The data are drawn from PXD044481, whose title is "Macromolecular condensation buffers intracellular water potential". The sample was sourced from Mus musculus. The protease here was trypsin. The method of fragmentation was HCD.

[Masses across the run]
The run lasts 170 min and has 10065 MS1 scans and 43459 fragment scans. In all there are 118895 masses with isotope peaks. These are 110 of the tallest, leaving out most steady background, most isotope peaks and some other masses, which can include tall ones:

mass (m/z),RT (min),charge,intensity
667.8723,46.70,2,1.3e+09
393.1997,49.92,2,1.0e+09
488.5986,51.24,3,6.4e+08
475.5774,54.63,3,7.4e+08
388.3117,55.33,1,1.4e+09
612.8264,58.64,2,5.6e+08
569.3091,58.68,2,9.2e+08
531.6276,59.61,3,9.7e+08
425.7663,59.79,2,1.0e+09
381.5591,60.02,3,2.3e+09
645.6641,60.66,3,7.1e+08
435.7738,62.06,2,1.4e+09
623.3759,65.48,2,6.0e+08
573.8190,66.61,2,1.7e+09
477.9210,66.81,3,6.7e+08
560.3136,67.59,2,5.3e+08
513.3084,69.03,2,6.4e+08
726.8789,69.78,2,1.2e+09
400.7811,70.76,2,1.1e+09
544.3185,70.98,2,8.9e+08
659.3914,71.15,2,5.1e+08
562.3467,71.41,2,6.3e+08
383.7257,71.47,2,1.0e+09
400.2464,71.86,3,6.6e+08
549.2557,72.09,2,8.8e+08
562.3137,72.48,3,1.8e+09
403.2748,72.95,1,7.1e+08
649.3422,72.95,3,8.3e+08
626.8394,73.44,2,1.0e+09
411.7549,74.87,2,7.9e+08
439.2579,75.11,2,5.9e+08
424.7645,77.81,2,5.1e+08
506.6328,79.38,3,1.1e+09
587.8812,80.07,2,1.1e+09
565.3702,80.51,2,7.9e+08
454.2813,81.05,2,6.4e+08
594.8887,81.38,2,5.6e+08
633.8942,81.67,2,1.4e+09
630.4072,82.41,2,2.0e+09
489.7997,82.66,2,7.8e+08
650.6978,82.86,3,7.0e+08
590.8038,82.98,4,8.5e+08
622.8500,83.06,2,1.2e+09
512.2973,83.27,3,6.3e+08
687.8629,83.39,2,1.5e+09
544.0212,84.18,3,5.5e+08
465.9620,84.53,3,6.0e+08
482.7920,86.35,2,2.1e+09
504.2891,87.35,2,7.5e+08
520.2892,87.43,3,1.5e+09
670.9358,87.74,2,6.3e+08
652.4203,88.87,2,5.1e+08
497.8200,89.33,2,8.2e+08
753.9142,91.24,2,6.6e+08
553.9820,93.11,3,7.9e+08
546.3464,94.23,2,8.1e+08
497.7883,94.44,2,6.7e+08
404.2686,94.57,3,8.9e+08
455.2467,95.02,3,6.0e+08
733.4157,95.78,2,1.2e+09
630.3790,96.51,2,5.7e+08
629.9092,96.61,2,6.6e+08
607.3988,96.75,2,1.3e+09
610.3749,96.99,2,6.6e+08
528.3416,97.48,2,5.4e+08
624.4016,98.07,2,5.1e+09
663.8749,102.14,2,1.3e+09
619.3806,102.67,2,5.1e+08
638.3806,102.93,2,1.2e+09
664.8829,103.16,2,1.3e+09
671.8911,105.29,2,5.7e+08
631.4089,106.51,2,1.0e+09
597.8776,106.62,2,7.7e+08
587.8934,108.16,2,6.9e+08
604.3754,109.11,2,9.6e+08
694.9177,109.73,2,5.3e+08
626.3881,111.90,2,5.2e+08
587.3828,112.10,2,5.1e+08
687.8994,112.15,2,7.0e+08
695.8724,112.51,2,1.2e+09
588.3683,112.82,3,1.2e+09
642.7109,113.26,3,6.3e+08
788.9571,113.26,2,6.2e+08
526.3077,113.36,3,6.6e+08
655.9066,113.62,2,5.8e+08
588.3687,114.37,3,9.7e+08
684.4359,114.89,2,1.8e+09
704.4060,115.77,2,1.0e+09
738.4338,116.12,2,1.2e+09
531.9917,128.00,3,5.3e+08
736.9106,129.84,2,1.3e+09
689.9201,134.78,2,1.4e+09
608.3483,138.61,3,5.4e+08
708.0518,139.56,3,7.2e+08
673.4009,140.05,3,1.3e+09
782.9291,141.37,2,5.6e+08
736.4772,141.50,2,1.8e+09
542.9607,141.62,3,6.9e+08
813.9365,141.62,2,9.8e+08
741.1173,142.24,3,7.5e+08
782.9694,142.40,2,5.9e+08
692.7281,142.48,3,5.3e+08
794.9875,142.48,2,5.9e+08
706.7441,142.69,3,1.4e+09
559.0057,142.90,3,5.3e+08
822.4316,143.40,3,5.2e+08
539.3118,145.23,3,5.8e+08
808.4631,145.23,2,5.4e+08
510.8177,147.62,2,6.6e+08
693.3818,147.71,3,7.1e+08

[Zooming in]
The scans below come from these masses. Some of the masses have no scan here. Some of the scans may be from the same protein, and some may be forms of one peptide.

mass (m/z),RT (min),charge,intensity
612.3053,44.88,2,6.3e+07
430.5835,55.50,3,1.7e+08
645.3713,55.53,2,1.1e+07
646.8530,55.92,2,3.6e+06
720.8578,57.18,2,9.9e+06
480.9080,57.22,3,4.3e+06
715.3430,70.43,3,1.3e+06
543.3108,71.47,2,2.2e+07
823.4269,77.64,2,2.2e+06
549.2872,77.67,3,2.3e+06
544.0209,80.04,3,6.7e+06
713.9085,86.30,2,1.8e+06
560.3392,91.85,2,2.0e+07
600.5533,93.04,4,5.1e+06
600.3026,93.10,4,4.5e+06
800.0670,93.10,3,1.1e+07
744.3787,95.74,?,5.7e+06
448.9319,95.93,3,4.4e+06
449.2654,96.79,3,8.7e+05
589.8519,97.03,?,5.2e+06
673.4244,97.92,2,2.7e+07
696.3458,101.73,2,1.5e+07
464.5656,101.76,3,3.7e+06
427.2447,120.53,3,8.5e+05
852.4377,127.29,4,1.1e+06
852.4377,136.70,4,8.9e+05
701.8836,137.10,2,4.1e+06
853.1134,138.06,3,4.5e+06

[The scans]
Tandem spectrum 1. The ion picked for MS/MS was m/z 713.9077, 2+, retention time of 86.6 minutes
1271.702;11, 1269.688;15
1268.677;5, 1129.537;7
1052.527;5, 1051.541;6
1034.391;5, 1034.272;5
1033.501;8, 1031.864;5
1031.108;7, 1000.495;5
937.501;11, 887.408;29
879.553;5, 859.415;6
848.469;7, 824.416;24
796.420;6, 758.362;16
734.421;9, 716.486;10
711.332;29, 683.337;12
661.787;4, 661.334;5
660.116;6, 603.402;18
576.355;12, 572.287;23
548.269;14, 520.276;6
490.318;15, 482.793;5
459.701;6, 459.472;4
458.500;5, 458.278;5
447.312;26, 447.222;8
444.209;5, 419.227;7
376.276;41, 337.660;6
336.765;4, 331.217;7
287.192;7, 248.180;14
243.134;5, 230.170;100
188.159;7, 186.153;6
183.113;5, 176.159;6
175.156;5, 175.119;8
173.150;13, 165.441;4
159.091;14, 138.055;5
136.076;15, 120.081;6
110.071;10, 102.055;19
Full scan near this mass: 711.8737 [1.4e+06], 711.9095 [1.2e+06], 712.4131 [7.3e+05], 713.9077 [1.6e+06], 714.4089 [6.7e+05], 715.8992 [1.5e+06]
Annotation: y1 +K[TMT6plex] (376.276), y2 +N (490.318), y3 +L (603.402), y4 +I (716.486), y5 +Y (879.553), b1 +[TMT6plex]-G (287.192), b2 +C[Carbamidomethyl] (447.222), b3 +T (548.269), b4 +Y (711.332), b5 +I (824.416), b6 +L (937.501), b7 +N (1051.541), a2 (419.227), a3 (520.276), a4 (683.337), a5 (796.420), imm(Y) (136.076), whole tag (230.170)
Sequence: [TMT6plex]-GC[Carbamidomethyl]TYILNK[TMT6plex]
Reliability: confident
Not ruled out: none
From: Dol-P-Man:Man(7)GlcNAc(2)-PP-Dol alpha-1,6-mannosyltransferase (Alg12, Q8VDB2)

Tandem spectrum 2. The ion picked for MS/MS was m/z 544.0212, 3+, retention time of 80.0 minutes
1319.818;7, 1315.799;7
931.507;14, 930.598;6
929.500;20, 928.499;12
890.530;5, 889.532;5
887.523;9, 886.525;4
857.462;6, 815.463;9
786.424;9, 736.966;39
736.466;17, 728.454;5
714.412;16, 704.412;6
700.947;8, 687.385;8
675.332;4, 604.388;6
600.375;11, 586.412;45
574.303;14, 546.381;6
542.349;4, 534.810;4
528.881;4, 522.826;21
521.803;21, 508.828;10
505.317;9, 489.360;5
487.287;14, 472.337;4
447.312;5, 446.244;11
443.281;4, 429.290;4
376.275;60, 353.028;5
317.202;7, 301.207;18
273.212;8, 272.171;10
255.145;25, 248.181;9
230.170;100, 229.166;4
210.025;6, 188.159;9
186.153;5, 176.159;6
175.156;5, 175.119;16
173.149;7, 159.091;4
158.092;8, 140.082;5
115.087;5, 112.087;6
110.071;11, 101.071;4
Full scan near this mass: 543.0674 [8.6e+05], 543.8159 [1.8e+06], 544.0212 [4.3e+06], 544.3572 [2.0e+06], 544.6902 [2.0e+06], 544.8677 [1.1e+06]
Annotation: y1 +K[TMT6plex] (376.275), y2 +L (489.360), y3 +P (586.412), y4^2 +K[TMT6plex] (472.337), y5^2 +L (528.881), b1 +[TMT6plex]-S (317.202), b2 +E (446.244), b3 +Q (574.303), b4 +L (687.385), b5^2 +K[TMT6plex] (522.826), int EQLK[TMT6plex] (728.454), imm(Q) (101.071), whole tag (230.170)
Sequence: [TMT6plex]-SEQLK[TMT6plex]PLK[TMT6plex]
Reliability: confident
Not ruled out: none
From: Ephrin type-A receptor 2 (Epha2, Q03145)

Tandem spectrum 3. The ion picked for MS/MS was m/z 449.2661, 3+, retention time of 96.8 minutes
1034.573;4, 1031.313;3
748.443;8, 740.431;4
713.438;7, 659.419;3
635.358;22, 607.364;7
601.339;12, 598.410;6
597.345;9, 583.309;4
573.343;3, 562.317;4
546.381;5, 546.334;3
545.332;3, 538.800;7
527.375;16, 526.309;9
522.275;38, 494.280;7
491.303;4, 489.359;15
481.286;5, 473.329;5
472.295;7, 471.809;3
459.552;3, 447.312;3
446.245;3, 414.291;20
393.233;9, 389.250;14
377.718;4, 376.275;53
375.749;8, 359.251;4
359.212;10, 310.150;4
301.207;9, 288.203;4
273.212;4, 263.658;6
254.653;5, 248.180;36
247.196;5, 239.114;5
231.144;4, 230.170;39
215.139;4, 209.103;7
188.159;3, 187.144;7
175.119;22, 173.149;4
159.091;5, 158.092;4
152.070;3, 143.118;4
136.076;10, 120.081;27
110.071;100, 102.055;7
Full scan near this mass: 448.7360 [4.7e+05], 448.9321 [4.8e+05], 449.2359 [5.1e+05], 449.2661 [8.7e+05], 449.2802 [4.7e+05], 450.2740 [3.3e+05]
Annotation: y1 +R (175.119), y2 +I (288.203), y3 +T (389.250), y4 +H (526.309), y4^2 (263.658), y5 +A (597.345), b1 +[TMT6plex]-Y (393.233), b2 +E (522.275), b3 +L (635.358), b4 +L (748.443), y1-17 (158.092), y4-18^2 (254.653), a2 (494.280), a3 (607.364), int TI-28 (187.144), int AH (209.103), int TI (215.139), int HT (239.114), int AHT (310.150), imm(E) (102.055), imm(H) (110.071), imm(Y) (136.076), whole tag (230.170)
Sequence: [TMT6plex]-YELLAHTIR via the M+1 peak
Reliability: confident
Not ruled out: none
From: Fin bud initiation factor homolog (Fibin, Q9CQS3)

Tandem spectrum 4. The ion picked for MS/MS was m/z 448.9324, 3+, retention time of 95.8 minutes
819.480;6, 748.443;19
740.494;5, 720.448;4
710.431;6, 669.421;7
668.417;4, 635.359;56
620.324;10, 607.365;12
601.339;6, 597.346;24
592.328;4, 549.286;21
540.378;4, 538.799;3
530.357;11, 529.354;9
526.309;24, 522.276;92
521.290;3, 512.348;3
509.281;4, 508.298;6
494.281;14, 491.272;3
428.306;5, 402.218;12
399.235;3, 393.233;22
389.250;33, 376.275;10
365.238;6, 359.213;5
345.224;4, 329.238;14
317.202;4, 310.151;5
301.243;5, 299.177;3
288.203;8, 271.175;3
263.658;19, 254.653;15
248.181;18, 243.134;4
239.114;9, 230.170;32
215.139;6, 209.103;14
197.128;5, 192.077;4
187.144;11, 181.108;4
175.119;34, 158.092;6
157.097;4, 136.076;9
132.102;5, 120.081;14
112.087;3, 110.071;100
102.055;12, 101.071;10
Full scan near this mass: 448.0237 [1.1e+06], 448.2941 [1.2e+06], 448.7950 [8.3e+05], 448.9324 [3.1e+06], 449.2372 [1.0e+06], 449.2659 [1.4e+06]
Annotation: y1 +R (175.119), y2 +I (288.203), y3 +T (389.250), y4 +H (526.309), y4^2 (263.658), y5 +A (597.346), y5^2 (299.177), y6 +L (710.431), b1 +[TMT6plex]-Y (393.233), b2 +E (522.276), b3 +L (635.359), b4 +L (748.443), b5 +A (819.480), y1-17 (158.092), y2-17 (271.175), y4-18 (508.298), y4-17 (509.281), y4-18^2 (254.653), a1 (365.238), a2 (494.281), a3 (607.365), a4 (720.448), int AH-28 (181.108), int TI-28 (187.144), int TI-18 (197.128), int AH (209.103), int TI (215.139), int HT (239.114), int EL (243.134), int AHT (310.151), imm(E) (102.055), imm(H) (110.071), imm(R-17) (112.087), imm(Y) (136.076), whole tag (230.170)
Sequence: [TMT6plex]-YELLAHTIR
Reliability: confident
Not ruled out: none
From: Fin bud initiation factor homolog (Fibin, Q9CQS3)

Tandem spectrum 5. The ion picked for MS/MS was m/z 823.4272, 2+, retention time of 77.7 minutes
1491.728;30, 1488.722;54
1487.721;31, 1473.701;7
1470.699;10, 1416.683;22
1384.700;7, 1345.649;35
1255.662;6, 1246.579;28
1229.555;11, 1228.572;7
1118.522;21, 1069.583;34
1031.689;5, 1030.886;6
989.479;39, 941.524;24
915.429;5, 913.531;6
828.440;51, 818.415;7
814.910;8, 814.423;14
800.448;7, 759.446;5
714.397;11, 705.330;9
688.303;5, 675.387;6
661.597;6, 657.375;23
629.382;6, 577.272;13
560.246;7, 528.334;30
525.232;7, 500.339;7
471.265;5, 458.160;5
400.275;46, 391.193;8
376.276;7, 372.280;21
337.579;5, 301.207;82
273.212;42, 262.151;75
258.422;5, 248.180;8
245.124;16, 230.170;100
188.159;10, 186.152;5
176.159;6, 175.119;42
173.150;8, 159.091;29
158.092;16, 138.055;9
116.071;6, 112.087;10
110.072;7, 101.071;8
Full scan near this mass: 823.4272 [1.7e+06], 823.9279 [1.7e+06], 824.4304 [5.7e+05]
Annotation: y1 +R (175.119), y2 +S (262.151), y3 +E (391.193), y4 +W (577.272), y5 +Q (705.330), y6 +I (818.415), y8 +GN (989.479), y9 +E (1118.522), y10 +Q (1246.579), y11 +V (1345.649), b1 +[TMT6plex]-A (301.207), b2 +V (400.275), b3 +Q (528.334), b4 +E (657.375), b5 +G (714.397), b6 +N (828.440), b7 +I (941.524), b8 +Q (1069.583), b9 +W (1255.662), b10 +E (1384.700), y1-17 (158.092), y2-17 (245.124), y4-17 (560.246), y5-17 (688.303), y7-17 (915.429), y10-18 (1228.572), y10-17 (1229.555), a1 (273.212), a2 (372.280), a3 (500.339), a4 (629.382), a6 (800.448), a7 (913.531), precursor-18^2 (814.423), precursor-17^2 (814.910), imm(Q) (101.071), imm(R-17) (112.087), imm(W) (159.091), whole tag (230.170)
Sequence: [TMT6plex]-AVQEGNIQWESR
Reliability: confident
Not ruled out: none
From: F-box only protein 42 (Fbxo42, Q6PDJ6)

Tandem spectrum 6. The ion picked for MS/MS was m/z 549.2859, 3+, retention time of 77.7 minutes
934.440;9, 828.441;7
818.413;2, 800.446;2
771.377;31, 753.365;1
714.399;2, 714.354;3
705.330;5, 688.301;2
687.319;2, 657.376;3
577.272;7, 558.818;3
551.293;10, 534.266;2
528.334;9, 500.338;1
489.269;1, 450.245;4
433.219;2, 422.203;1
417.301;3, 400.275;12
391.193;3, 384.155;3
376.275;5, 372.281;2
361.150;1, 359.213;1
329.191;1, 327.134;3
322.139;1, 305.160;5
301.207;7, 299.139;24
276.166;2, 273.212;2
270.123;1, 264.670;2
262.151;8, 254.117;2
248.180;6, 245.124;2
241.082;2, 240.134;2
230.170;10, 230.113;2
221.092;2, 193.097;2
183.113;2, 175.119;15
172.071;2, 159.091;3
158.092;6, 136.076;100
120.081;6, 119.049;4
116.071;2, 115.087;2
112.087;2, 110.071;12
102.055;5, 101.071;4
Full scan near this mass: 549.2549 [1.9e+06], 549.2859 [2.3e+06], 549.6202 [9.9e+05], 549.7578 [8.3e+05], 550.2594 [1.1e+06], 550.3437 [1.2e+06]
The same neutral mass as scan 5, in a different charge state and at about the same time. Shared peaks include that scan's b5, b6, y1, y2, y3, y4, y5 and y6.
Annotation: y1 +R (175.119), y2 +S (262.151), y3 +E (391.193), y4 +W (577.272), y5 +Q (705.330), y6 +I (818.413), b1 +[TMT6plex]-A (301.207), b2 +V (400.275), b3 +Q (528.334), b4 +E (657.376), b5 +G (714.399), b6 +N (828.441), y1-17 (158.092), y2-17 (245.124), y5-18 (687.319), y5-17 (688.301), a1 (273.212), a2 (372.281), a3 (500.338), a6 (800.446), imm(Q) (101.071), imm(E) (102.055), imm(R-17) (112.087), imm(W) (159.091), whole tag (230.170)
Sequence: [TMT6plex]-AVQEGNIQWESR
Reliability: confident
Not ruled out: none
From: F-box only protein 42 (Fbxo42, Q6PDJ6)

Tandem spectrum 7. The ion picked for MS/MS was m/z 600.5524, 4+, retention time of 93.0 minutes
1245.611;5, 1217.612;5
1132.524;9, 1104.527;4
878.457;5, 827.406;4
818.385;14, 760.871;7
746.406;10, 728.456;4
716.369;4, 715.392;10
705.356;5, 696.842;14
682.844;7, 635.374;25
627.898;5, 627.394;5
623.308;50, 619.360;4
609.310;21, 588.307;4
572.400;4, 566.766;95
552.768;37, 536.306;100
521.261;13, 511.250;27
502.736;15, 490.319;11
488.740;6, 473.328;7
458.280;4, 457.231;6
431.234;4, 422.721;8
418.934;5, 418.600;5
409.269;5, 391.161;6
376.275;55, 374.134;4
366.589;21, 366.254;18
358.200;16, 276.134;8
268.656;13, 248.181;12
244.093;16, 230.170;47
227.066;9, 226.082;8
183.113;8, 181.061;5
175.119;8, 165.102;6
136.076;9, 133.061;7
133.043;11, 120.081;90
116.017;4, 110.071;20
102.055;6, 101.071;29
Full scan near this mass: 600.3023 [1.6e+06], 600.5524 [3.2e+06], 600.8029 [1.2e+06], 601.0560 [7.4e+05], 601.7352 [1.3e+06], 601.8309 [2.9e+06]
Annotation: y1 +K[TMT6plex] (376.275), y2 +C[Carbamidomethyl] (536.306), y2^2 (268.656), y3 +V (635.374), y5 +DQ (878.457), b4 (715.392), b4^2 (358.200), b5^2 +E (422.721), b6^2 +C[Carbamidomethyl] (502.736), b7 +Q (1132.524), b7^2 (566.766), b8 +L (1245.611), b8^2 (623.308), b9^2 +F (696.842), b10^2 +Q (760.871), b11^2 +D (818.385), y4-17 (746.406), b5-17 (827.406), a7 (1104.527), a8 (1217.612), int QD (244.093), int FQ (276.134), int FQD (391.161), imm(Q) (101.071), imm(E) (102.055), imm(F) (120.081), imm(C(cam)) (133.043), whole tag (230.170)
Sequence: [TMT6plex]-RDVDEC[Carbamidomethyl]QLFQDQVC[Carbamidomethyl]K[TMT6plex] via the M+1 peak
Reliability: confident
Not ruled out: none
From: Latent-transforming growth factor beta-binding protein 4 (Ltbp4, Q8K4G1)

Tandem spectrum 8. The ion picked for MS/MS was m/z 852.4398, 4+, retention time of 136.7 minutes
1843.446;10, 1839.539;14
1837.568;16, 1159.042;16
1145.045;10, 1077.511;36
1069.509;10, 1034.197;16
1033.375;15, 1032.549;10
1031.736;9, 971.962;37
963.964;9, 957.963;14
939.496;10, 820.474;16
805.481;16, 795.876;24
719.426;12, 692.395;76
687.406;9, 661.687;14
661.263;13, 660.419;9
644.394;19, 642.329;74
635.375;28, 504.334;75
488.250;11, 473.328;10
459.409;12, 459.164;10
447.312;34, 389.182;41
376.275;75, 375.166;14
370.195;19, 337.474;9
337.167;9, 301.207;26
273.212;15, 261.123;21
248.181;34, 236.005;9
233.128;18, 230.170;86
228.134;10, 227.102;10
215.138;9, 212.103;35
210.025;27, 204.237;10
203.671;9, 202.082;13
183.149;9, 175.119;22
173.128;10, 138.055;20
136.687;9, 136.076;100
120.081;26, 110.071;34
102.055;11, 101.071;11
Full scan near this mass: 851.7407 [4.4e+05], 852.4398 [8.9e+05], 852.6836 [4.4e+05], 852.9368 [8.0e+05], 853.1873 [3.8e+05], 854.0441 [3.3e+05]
Annotation: y1 +K[TMT6plex] (376.275), y2 +A (447.312), y3 +G (504.334), y4 +M (635.375), y5 +G (692.395), y6 +I (805.481), b1 +[TMT6plex]-A (301.207), b4 +PED (642.329), b7 +PLS (939.496), b12^2 (795.876), b16^2 (971.962), b18^2 +PN (1077.511), b19^2 +Y (1159.042), a1 (273.212), int PN (212.103), int LT (215.138), int PE (227.102), int PNY (375.166), int PNYL (488.250), imm(E) (102.055), imm(Y) (136.076), whole tag (230.170)
Sequence: [TMT6plex]-APEDPLSM[Oxidation]SC[Carbamidomethyl]TRPPSAPNYLTAIGMGAK[TMT6plex]
Reliability: probable
Not ruled out: none
From: Ephrin type-A receptor 2 (Epha2, Q03145)

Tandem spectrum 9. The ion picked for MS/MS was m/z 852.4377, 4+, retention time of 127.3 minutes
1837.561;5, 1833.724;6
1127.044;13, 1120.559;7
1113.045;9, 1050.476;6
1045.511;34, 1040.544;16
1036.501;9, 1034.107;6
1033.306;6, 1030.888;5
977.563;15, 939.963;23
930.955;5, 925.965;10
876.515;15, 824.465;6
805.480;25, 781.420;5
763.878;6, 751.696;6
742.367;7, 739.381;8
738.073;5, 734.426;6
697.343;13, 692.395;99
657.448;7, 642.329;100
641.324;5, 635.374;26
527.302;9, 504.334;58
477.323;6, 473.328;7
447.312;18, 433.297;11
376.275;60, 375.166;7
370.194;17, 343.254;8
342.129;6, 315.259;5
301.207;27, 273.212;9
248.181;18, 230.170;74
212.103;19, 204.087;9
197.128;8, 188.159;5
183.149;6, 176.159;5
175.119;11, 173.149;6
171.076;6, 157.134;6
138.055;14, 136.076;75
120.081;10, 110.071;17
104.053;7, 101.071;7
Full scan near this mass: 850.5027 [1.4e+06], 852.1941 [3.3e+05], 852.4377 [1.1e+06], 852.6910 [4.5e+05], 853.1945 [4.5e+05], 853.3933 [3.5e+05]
Same precursor as scan 8, but 9 min earlier. Recurring here: that scan's b1, b4, y1, y2, y3, y4, y5 and y6.
Annotation: y1 +K[TMT6plex] (376.275), y2 +A (447.312), y3 +G (504.334), y4 +M (635.374), y5 +G (692.395), y6 +I (805.480), y7 +A (876.515), y8 +T (977.563), b1 +[TMT6plex]-A (301.207), b3 +PE (527.302), b4 +D (642.329), b5 +P (739.381), a1 (273.212), int PN (212.103), int PED (342.129), int PNY (375.166), imm(M) (104.053), imm(Y) (136.076), whole tag (230.170)
Sequence: [TMT6plex]-APEDPLSM[Oxidation]SC[Carbamidomethyl]TRPPSAPNYLTAIGMGAK[TMT6plex]
Reliability: probable
Not ruled out: none
From: Ephrin type-A receptor 2 (Epha2, Q03145)

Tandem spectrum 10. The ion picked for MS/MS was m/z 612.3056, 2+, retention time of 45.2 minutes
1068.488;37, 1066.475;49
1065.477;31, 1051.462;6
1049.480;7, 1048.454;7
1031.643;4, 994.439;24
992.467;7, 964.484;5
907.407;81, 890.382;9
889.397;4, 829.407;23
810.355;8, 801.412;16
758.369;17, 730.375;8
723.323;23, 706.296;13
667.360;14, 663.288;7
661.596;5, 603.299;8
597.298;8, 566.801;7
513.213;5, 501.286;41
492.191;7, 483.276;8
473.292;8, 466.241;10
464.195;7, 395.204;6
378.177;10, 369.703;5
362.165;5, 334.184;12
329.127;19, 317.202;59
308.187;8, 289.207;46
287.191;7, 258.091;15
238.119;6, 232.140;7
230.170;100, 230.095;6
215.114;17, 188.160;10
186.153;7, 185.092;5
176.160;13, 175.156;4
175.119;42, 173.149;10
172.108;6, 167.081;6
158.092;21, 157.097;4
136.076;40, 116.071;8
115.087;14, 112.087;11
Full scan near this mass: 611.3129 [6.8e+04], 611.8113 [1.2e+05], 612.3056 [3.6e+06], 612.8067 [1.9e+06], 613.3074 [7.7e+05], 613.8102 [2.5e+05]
Annotation: y1 +R (175.119), y2 +G (232.140), y3 +Y (395.204), y4 +A (466.241), y6 +PC[Carbamidomethyl] (723.323), y6^2 (362.165), y7 +S (810.355), y8 +P (907.407), b1 +[TMT6plex]-S (317.202), b3 +PS (501.286), b5 +PC[Carbamidomethyl] (758.369), b6 +A (829.407), b7 +Y (992.467), y1-17 (158.092), y2-17 (215.114), y3-17 (378.177), y6-17 (706.296), y8-18 (889.397), y8-17 (890.382), b3-18 (483.276), a1 (289.207), a3 (473.292), a5 (730.375), a6 (801.412), precursor-18^2 (603.299), int PS-28 (157.097), int PS-18 (167.081), int PS (185.092), int PC[Carbamidomethyl]-28 (230.095), int PC[Carbamidomethyl] (258.091), int PC[Carbamidomethyl]A (329.127), int PC[Carbamidomethyl]AY (492.191), int PSPC[Carbamidomethyl]A (513.213), imm(R-17) (112.087), imm(Y) (136.076), whole tag (230.170)
Sequence: [TMT6plex]-SPSPC[Carbamidomethyl]AYGR
Reliability: confident
Not ruled out: none
From: Latent-transforming growth factor beta-binding protein 4 (Ltbp4, Q8K4G1)

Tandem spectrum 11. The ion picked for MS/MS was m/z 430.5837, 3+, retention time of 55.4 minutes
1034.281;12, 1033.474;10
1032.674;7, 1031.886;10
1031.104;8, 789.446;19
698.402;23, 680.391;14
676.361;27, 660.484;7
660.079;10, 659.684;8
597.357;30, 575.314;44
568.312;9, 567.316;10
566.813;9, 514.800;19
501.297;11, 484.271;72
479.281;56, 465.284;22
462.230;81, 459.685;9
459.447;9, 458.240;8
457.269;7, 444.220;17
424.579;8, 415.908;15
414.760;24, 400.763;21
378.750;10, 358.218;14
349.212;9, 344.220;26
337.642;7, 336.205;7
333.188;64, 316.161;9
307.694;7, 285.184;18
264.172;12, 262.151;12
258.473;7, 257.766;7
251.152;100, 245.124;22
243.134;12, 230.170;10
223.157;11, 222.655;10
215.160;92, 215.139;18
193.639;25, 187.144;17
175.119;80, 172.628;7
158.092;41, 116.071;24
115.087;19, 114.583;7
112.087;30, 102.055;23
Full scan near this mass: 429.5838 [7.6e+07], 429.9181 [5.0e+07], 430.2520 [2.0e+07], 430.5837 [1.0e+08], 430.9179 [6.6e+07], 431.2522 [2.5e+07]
Annotation: y1 +R (175.119), y2 +S (262.151), y3 +A (333.188), y4 +E (462.230), y5 +L (575.314), y6 +T (676.361), y7 +I (789.446), b1^2 +[TMT6plex]-R (193.639), b2 +D (501.297), b2^2 (251.152), b3^2 +I (307.694), b4^2 +T (358.218), b5^2 +L (414.760), b6^2 +E (479.281), b7^2 +A (514.800), y1-17 (158.092), y2-17 (245.124), y3-17 (316.161), y4-18 (444.220), b2-17 (484.271), b3-17 (597.357), b4-17 (698.402), b4-18^2 (349.212), precursor-18^3 (424.579), int IT-28 (187.144), int IT (215.139), int LE (243.134), int ITLE (457.269), imm(E) (102.055), imm(R-17) (112.087), whole tag (230.170)
Sequence: [TMT6plex]-RDITLEASR
Reliability: confident
Not ruled out: none
From: Serine/threonine-protein phosphatase 2A 55 kDa regulatory subunit B alpha isoform (Ppp2r2a, Q6P1F6)

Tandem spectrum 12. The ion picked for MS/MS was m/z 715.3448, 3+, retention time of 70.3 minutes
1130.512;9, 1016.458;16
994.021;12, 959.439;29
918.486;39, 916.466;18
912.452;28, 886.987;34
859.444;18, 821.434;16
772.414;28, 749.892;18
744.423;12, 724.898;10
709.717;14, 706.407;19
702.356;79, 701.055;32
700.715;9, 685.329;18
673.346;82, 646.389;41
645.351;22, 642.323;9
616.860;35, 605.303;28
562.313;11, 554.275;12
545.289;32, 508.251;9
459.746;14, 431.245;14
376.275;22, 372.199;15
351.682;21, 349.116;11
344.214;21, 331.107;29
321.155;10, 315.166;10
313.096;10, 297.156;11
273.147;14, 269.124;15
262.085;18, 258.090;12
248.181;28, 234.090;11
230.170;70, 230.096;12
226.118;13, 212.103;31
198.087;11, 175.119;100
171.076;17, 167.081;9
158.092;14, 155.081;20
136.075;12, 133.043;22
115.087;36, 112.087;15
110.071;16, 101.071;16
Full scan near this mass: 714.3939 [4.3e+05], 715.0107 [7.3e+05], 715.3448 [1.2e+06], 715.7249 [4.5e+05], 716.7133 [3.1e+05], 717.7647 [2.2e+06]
Annotation: y1 +R (175.119), y3^2 +FE (226.118), y4 +G (508.251), y5 +P (605.303), y6 +P (702.356), y6^2 (351.682), y8 +PC[Carbamidomethyl] (959.439), y9 +G (1016.458), y10 +N (1130.512), b1 +[TMT6plex]-N (344.214), b2 +S (431.245), b3 +N (545.289), b4 +Q (673.346), b5 +V (772.414), b6 +S (859.444), b7 +G (916.466), y1-17 (158.092), y6-17 (685.329), a4 (645.351), a5 (744.423), int GPN (269.124), int QVS-18 (297.156), int QVS (315.166), imm(Q) (101.071), imm(R-17) (112.087), imm(C(cam)) (133.043), whole tag (230.170)
Sequence: [TMT6plex]-NSNQVSGPNGPC[Carbamidomethyl]PPGFER via the M+1 peak
Reliability: confident
Not ruled out: none
From: Latent-transforming growth factor beta-binding protein 4 (Ltbp4, Q8K4G1)

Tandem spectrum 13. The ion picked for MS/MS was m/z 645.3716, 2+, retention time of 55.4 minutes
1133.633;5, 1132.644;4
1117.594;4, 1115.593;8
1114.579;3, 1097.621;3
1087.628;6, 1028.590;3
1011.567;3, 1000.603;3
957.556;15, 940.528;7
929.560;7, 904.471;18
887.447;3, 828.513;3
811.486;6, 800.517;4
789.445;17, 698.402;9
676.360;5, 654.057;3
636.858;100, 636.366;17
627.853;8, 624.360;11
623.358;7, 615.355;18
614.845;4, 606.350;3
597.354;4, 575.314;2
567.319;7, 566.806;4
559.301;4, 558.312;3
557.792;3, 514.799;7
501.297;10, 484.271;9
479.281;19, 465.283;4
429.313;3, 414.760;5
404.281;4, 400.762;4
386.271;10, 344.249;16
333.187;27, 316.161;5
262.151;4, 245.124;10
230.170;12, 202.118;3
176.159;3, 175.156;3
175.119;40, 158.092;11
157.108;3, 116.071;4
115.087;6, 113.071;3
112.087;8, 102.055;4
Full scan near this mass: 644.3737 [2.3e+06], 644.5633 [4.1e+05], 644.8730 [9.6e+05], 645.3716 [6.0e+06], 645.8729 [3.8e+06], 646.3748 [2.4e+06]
Same neutral mass as scan 11, at another charge and at about the same time. Shared peaks include scan 11's b6^2, b7^2, y1, y2, y3, y5, y6 and y7.
Annotation: y1 +R (175.119), y2 +S (262.151), y3 +A (333.187), y5 +LE (575.314), y6 +T (676.360), y7 +I (789.445), y8 +D (904.471), b1 +[TMT6plex]-R (386.271), b2 +D (501.297), b5 +ITL (828.513), b5^2 (414.760), b6 +E (957.556), b6^2 (479.281), b7 +A (1028.590), b7^2 (514.799), b8^2 +S (558.312), y1-18 (157.108), y1-17 (158.092), y2-17 (245.124), y3-17 (316.161), y8-17 (887.447), b2-17 (484.271), b3-17 (597.354), b4-17 (698.402), b5-17 (811.486), b6-17 (940.528), b7-17 (1011.567), b8-18 (1097.621), a5 (800.517), a6 (929.560), a7 (1000.603), precursor-18^2 (636.366), precursor-17^2 (636.858), imm(E) (102.055), imm(R-17) (112.087), whole tag (230.170)
Sequence: [TMT6plex]-RDITLEASR
Reliability: confident
Not ruled out: none
From: Serine/threonine-protein phosphatase 2A 55 kDa regulatory subunit B alpha isoform (Ppp2r2a, Q6P1F6)

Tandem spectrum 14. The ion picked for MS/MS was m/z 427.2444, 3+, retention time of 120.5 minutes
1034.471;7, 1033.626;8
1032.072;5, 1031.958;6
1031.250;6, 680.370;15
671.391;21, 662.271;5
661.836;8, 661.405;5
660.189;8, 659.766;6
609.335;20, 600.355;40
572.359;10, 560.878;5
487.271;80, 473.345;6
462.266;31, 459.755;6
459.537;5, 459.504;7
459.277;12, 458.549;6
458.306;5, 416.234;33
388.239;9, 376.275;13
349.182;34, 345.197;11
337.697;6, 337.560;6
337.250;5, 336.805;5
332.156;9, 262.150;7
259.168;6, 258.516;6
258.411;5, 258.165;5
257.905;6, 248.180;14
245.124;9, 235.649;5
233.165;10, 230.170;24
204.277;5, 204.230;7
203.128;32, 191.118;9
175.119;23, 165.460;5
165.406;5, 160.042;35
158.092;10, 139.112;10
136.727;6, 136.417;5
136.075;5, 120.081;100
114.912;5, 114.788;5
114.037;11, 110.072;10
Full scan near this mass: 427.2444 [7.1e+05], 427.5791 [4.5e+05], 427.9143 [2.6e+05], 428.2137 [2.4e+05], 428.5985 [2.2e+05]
Annotation: y1 +R (175.119), y2 +S (262.150), y3 +S (349.182), y4 +L (462.266), y5 +F (609.335), y6 +A (680.370), b1 +[TMT6plex]-D (345.197), b2 +A (416.234), b3 +A (487.271), b4 +L (600.355), b5 +A (671.391), y1-17 (158.092), y2-17 (245.124), y3-17 (332.156), y9-17^2 (459.755), a2 (388.239), a3 (459.277), a4 (572.359), imm(F) (120.081), whole tag (230.170)
Sequence: [TMT6plex]-DAALAFLSSR
Reliability: confident
Not ruled out: none
From: U5 small nuclear ribonucleoprotein TSSC4 (Tssc4, Q9JHE7)

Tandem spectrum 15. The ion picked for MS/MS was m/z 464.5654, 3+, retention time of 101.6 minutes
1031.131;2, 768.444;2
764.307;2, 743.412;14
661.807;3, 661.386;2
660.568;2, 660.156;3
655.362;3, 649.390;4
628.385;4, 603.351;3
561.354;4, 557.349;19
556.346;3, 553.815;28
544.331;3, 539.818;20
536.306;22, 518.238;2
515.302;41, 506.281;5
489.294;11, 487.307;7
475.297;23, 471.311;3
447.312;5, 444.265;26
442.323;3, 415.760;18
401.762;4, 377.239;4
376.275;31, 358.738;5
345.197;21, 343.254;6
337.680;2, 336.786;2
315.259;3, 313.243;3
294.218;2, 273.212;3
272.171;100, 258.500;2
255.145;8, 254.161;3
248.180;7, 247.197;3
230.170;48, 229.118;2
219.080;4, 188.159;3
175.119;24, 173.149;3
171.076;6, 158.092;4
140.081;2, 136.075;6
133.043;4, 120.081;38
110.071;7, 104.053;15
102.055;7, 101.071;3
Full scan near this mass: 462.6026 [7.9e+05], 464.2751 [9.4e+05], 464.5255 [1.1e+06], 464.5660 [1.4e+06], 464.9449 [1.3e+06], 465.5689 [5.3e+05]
Annotation: y1 +R (175.119), y2 +P (272.171), y4 +MD (518.238), y6 +DM (764.307), b1 +[TMT6plex]-D (345.197), b2 +V (444.265), b3 +A (515.302), b4 +I (628.385), b5 +D (743.412), y1-17 (158.092), y2-18 (254.161), y2-17 (255.145), a3 (487.307), imm(M) (104.053), whole tag (230.170)
Sequence: [TMT6plex]-DVAIDMMDPR
Reliability: confident
Not ruled out: none
From: Syntaxin-5 (Stx5, Q8K1E0)

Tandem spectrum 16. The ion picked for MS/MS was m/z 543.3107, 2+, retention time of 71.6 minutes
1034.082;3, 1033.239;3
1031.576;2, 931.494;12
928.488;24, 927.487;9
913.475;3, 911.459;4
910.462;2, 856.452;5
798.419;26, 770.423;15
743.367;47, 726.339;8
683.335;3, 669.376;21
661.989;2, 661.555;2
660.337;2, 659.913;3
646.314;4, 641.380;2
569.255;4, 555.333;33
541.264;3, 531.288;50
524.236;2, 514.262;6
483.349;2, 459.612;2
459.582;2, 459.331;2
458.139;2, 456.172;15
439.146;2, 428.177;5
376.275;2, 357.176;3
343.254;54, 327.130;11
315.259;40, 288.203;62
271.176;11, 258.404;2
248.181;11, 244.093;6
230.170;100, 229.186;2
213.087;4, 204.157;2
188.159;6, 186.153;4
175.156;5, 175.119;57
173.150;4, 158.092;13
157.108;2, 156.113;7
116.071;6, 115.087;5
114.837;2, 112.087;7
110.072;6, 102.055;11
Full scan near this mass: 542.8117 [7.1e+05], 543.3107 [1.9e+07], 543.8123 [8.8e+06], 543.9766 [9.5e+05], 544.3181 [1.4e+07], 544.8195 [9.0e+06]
Annotation: y1 +R (175.119), y2 +L (288.203), y4 +NE (531.288), y5 +D (646.314), y6 +P (743.367), b1 +[TMT6plex]-L (343.254), b3 +PD (555.333), b4 +N (669.376), b5 +E (798.419), y1-18 (157.108), y1-17 (158.092), y2-17 (271.176), y4-17 (514.262), y6-17 (726.339), a1 (315.259), a4 (641.380), a5 (770.423), int PD (213.087), int NE (244.093), int PDN (327.130), int NEL (357.176), int PDNE (456.172), int PDNEL (569.255), imm(E) (102.055), imm(R-17) (112.087), whole tag (230.170)
Sequence: [TMT6plex]-LPDNELR
Reliability: confident
Not ruled out: none
From: Vasorin (Vasn, Q9CZT5)

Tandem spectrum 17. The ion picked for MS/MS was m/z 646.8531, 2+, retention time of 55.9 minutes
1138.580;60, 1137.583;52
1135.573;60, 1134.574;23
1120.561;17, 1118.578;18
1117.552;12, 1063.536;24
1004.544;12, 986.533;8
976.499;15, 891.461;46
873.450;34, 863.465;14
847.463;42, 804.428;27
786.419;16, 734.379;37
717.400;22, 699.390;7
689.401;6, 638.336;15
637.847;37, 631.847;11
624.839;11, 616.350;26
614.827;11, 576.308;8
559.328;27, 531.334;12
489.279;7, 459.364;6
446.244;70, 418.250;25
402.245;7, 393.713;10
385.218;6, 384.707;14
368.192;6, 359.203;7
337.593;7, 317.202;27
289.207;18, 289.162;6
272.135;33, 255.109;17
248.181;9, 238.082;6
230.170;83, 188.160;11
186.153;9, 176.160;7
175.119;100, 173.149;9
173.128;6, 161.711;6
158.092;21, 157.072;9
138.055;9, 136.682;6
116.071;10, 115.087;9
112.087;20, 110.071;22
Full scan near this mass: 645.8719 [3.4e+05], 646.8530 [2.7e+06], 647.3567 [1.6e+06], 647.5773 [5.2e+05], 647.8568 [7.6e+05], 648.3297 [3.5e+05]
Annotation: y1 +R (175.119), y2 +N (289.162), y3 +L (402.245), y4 +S (489.279), y5 +S (576.308), y7 +GT (734.379), y8 +I (847.463), y9 +E (976.499), b1 +[TMT6plex]-S (317.202), b2 +E (446.244), b3 +I (559.328), b4 +G (616.350), b5 +T (717.400), b6 +S (804.428), b7 +S (891.461), b8 +L (1004.544), b9 +N (1118.578), y1-17 (158.092), y2-17 (272.135), y3-17 (385.218), b5-18 (699.390), b6-18 (786.419), b7-18 (873.450), b8-18 (986.533), a1 (289.207), a2 (418.250), a3 (531.334), a5 (689.401), a7 (863.465), precursor-18^2 (637.847), precursor-17^2 (638.336), imm(R-17) (112.087), whole tag (230.170)
Sequence: [TMT6plex]-SEIGTSSLNR
Reliability: confident
Not ruled out: none
From: Terminal uridylyltransferase 4 (Tut4, B2RX14)

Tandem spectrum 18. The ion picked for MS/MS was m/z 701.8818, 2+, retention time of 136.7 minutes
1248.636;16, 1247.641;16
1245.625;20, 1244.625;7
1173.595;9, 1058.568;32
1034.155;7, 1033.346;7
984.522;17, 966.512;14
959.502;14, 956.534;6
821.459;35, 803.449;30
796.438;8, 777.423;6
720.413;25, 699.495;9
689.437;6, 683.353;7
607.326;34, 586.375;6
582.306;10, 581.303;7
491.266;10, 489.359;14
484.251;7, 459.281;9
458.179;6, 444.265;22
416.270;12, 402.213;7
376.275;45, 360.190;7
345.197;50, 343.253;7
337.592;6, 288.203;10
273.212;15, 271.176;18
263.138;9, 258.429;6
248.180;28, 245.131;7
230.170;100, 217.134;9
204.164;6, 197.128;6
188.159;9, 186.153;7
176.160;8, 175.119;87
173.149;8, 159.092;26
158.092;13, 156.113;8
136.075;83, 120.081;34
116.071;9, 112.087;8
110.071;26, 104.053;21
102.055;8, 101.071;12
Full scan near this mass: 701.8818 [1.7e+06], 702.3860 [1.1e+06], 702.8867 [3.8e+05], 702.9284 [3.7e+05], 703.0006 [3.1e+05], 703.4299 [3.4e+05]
Annotation: y1 +R (175.119), y2 +L (288.203), y4 +YM (582.306), y5 +T (683.353), y6 +L (796.438), y7 +Y (959.502), y8 +V (1058.568), b1 +[TMT6plex]-D (345.197), b2 +V (444.265), b3 +Y (607.326), b4 +L (720.413), b5 +T (821.459), b6 +Y (984.522), y1-17 (158.092), y2-17 (271.176), y3-17 (402.213), b5-18 (803.449), b6-18 (966.512), a2 (416.270), a6 (956.534), int ML (245.131), int VY (263.138), imm(M) (104.053), imm(R-17) (112.087), imm(Y) (136.075), whole tag (230.170)
Sequence: [TMT6plex]-DVYLTYMLR
Reliability: confident
Not ruled out: none
From: TraB domain-containing protein (Trabd, Q99JY4)

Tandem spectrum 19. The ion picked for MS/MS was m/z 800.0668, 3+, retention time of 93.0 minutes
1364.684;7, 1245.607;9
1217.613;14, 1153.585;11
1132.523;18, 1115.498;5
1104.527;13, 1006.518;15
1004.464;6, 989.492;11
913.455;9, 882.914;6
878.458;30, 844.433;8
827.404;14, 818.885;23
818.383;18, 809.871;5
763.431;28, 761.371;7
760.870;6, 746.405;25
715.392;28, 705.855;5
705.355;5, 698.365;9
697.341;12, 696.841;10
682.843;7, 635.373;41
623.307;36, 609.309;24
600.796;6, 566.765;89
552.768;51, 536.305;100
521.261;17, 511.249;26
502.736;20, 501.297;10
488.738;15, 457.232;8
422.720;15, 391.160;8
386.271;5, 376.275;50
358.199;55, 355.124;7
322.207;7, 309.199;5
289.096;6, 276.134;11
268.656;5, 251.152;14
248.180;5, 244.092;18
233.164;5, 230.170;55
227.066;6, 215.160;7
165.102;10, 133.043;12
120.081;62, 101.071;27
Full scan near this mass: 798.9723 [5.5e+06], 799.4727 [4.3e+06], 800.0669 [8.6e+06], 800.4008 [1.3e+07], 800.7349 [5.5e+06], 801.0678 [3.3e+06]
Annotation: y1 +K[TMT6plex] (376.275), y2 +C[Carbamidomethyl] (536.305), y2^2 (268.656), y3 +V (635.373), y4 +Q (763.431), y5 +D (878.458), y6 +Q (1006.518), y7 +F (1153.585), b1 +[TMT6plex]-R (386.271), b2 +D (501.297), b2^2 (251.152), b4 +VD (715.392), b4^2 (358.199), b5 +E (844.433), b5^2 (422.720), b6 +C[Carbamidomethyl] (1004.464), b6^2 (502.736), b7 +Q (1132.523), b7^2 (566.765), b8 +L (1245.607), b8^2 (623.307), b9^2 +F (696.841), b10^2 +Q (760.870), b11^2 +D (818.383), y4-17 (746.405), y6-17 (989.492), b4-17 (698.365), b5-17 (827.404), b7-17 (1115.498), b11-17^2 (809.871), a7 (1104.527), a8 (1217.613), int QD (244.092), int FQ (276.134), int C[Carbamidomethyl]Q (289.096), int FQD (391.160), imm(Q) (101.071), imm(F) (120.081), imm(C(cam)) (133.043), whole tag (230.170), b9^2 isotope (697.341), b10^2 isotope (761.371), b11^2 isotope (818.885)
Sequence: [TMT6plex]-RDVDEC[Carbamidomethyl]QLFQDQVC[Carbamidomethyl]K[TMT6plex]
Reliability: confident
Not ruled out: none
From: Latent-transforming growth factor beta-binding protein 4 (Ltbp4, Q8K4G1)

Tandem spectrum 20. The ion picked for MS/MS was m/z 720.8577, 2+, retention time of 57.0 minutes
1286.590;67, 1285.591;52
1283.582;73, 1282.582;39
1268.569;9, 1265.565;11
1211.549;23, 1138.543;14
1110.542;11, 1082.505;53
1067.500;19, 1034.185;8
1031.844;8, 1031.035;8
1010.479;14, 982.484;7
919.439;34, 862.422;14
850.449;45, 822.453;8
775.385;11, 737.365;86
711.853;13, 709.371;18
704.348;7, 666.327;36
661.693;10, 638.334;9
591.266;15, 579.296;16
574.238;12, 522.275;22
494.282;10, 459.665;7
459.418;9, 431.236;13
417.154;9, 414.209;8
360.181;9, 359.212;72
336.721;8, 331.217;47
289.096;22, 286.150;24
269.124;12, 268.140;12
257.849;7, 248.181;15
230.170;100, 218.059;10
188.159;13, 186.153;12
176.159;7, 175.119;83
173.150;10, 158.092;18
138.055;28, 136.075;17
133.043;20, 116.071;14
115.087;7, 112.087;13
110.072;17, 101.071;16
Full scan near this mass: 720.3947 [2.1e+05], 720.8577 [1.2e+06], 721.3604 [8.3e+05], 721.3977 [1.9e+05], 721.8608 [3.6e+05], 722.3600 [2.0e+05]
Annotation: y1 +R (175.119), y4 +GAQ (431.236), y5 +C[Carbamidomethyl] (591.266), y6 +I (704.348), y7 +A (775.385), y8 +S (862.422), y9 +G (919.439), y10 +Y (1082.505), b1 +[TMT6plex]-E (359.212), b2 +Y (522.275), b3 +G (579.296), b4 +S (666.327), b5 +A (737.365), b6 +I (850.449), b7 +C[Carbamidomethyl] (1010.479), b8 +G (1067.500), b9 +A (1138.543), y1-17 (158.092), y2-17 (286.150), y4-17 (414.209), y5-17 (574.238), a1 (331.217), a2 (494.282), a4 (638.334), a5 (709.371), a6 (822.453), a7 (982.484), a9 (1110.542), precursor-18^2 (711.853), int C[Carbamidomethyl]G (218.059), int C[Carbamidomethyl]GA (289.096), int C[Carbamidomethyl]GAQ (417.154), imm(Q) (101.071), imm(R-17) (112.087), imm(C(cam)) (133.043), imm(Y) (136.075), whole tag (230.170)
Sequence: [TMT6plex]-EYGSAIC[Carbamidomethyl]GAQR
Reliability: confident
Not ruled out: none
From: Latent-transforming growth factor beta-binding protein 4 (Ltbp4, Q8K4G1)

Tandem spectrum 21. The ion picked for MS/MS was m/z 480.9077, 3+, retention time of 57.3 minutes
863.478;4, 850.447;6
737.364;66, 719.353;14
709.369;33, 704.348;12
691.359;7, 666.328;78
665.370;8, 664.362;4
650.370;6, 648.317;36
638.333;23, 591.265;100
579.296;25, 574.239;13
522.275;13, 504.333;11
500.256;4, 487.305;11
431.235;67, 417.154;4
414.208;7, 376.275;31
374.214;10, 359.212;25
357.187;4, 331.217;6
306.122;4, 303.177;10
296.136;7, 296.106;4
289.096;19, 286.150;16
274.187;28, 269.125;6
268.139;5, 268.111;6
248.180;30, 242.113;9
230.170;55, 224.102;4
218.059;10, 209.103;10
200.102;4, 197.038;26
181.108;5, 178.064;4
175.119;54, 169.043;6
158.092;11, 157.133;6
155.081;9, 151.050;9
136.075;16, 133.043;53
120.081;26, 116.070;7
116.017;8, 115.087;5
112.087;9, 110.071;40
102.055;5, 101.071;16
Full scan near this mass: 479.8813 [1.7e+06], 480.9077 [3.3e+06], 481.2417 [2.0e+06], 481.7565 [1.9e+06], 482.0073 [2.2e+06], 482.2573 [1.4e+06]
The same neutral mass as scan 20, at another charge and at about the same time. Recurring here: that scan's b3, b4, b5, b6, y1, y4, y5 and y6.
Annotation: y1 +R (175.119), y2 +Q (303.177), y3 +A (374.214), y4 +G (431.235), y5 +C[Carbamidomethyl] (591.265), y5^2 (296.136), y6 +I (704.348), b1 +[TMT6plex]-E (359.212), b2 +Y (522.275), b3 +G (579.296), b4 +S (666.328), b5 +A (737.364), b6 +I (850.447), y1-17 (158.092), y2-17 (286.150), y3-17 (357.187), y4-17 (414.208), y5-17 (574.239), b4-18 (648.317), b5-18 (719.353), a1 (331.217), a4 (638.333), a5 (709.369), int AQ (200.102), int C[Carbamidomethyl]G (218.059), int C[Carbamidomethyl]GA (289.096), int C[Carbamidomethyl]GAQ (417.154), imm(Q) (101.071), imm(E) (102.055), imm(R-17) (112.087), imm(C(cam)) (133.043), imm(Y) (136.075), whole tag (230.170)
Sequence: [TMT6plex]-EYGSAIC[Carbamidomethyl]GAQR
Reliability: confident
Not ruled out: none
From: Latent-transforming growth factor beta-binding protein 4 (Ltbp4, Q8K4G1)

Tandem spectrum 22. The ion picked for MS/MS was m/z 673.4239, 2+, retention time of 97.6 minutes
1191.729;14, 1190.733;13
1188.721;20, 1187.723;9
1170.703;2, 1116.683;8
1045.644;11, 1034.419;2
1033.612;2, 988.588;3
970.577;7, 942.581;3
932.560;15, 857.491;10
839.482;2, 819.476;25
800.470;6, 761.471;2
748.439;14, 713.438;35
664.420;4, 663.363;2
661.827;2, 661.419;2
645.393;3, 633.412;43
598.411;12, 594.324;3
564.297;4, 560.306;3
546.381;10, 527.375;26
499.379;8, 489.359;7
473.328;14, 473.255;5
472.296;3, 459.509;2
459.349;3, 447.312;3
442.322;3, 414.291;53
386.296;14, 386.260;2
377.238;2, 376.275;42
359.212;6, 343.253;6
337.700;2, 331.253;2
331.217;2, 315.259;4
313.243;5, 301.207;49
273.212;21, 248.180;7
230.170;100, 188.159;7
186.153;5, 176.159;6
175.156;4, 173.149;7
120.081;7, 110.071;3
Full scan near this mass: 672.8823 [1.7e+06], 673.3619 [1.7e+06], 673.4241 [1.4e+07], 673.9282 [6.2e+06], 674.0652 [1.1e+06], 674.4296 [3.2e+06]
Annotation: y1 +K[TMT6plex] (376.275), y2 +L (489.359), y3 +G (546.381), y4 +S (633.412), y5 +D (748.439), y6 +A (819.476), y7 +I (932.560), y8 +L (1045.644), b1 +[TMT6plex]-A (301.207), b2 +L (414.291), b3 +I (527.375), b4 +A (598.411), b5 +D (713.438), b6 +S (800.470), b7 +G (857.491), b8 +L (970.577), b7-18 (839.482), a1 (273.212), a2 (386.296), a3 (499.379), a8 (942.581), precursor-18^2 (664.420), whole tag (230.170)
Sequence: [TMT6plex]-ALIADSGLK[TMT6plex]
Reliability: confident
Not ruled out: none
From: Succinate--CoA ligase [ADP-forming] subunit beta, mitochondrial (Sucla2, Q9Z2I9)

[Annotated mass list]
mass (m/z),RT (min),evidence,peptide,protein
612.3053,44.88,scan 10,[TMT6plex]-SPSPC[Carbamidomethyl]AYGR,Ltbp4
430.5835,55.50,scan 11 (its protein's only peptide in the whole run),[TMT6plex]-RDITLEASR,Ppp2r2a (rests on one peptide)
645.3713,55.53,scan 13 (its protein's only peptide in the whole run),[TMT6plex]-RDITLEASR,Ppp2r2a (rests on one peptide)
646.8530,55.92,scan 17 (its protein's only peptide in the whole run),[TMT6plex]-SEIGTSSLNR,Tut4 (rests on one peptide)
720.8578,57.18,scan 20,[TMT6plex]-EYGSAIC[Carbamidomethyl]GAQR,Ltbp4
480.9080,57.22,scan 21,[TMT6plex]-EYGSAIC[Carbamidomethyl]GAQR,Ltbp4
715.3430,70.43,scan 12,[TMT6plex]-NSNQVSGPNGPC[Carbamidomethyl]PPGFER via the M+1 peak,Ltbp4
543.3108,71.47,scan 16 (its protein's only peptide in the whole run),[TMT6plex]-LPDNELR,Vasn (rests on one peptide)
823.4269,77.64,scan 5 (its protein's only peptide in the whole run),[TMT6plex]-AVQEGNIQWESR,Fbxo42 (rests on one peptide)
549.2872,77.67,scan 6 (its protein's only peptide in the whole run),[TMT6plex]-AVQEGNIQWESR,Fbxo42 (rests on one peptide)
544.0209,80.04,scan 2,[TMT6plex]-SEQLK[TMT6plex]PLK[TMT6plex],Epha2
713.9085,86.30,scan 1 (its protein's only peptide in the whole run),[TMT6plex]-GC[Carbamidomethyl]TYILNK[TMT6plex],Alg12 (rests on one peptide)
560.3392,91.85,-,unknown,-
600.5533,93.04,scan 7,[TMT6plex]-RDVDEC[Carbamidomethyl]QLFQDQVC[Carbamidomethyl]K[TMT6plex] via the M+1 peak,Ltbp4
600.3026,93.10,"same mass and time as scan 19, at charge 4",[TMT6plex]-RDVDEC[Carbamidomethyl]QLFQDQVC[Carbamidomethyl]K[TMT6plex],Ltbp4
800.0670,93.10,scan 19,[TMT6plex]-RDVDEC[Carbamidomethyl]QLFQDQVC[Carbamidomethyl]K[TMT6plex],Ltbp4
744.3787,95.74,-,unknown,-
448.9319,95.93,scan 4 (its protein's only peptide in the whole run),[TMT6plex]-YELLAHTIR,Fibin (rests on one peptide)
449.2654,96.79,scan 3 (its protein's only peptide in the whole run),[TMT6plex]-YELLAHTIR via the M+1 peak,Fibin (rests on one peptide)
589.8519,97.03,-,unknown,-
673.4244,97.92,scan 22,[TMT6plex]-ALIADSGLK[TMT6plex],Sucla2
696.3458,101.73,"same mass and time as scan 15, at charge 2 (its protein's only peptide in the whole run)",[TMT6plex]-DVAIDMMDPR,Stx5 (rests on one peptide)
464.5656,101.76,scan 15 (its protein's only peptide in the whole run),[TMT6plex]-DVAIDMMDPR,Stx5 (rests on one peptide)
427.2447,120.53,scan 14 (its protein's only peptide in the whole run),[TMT6plex]-DAALAFLSSR,Tssc4 (rests on one peptide)
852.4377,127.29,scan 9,[TMT6plex]-APEDPLSM[Oxidation]SC[Carbamidomethyl]TRPPSAPNYLTAIGMGAK[TMT6plex],Epha2
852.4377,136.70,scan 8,[TMT6plex]-APEDPLSM[Oxidation]SC[Carbamidomethyl]TRPPSAPNYLTAIGMGAK[TMT6plex],Epha2
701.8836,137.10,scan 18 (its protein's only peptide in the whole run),[TMT6plex]-DVYLTYMLR,Trabd (rests on one peptide)
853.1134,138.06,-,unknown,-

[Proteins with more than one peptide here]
- Scans 2, 8 and 9: 2 peptides of Ephrin type-A receptor 2 (Epha2, Q03145). These scans cover residues 317-344 and 580-587 of its 977 residues.
- Scans 7, 10, 12, 19, 20 and 21: 4 peptides of Latent-transforming growth factor beta-binding protein 4 (Ltbp4, Q8K4G1). These scans cover residues 332-349, 802-810, 1053-1063 and 1294-1308 of its 1666 residues.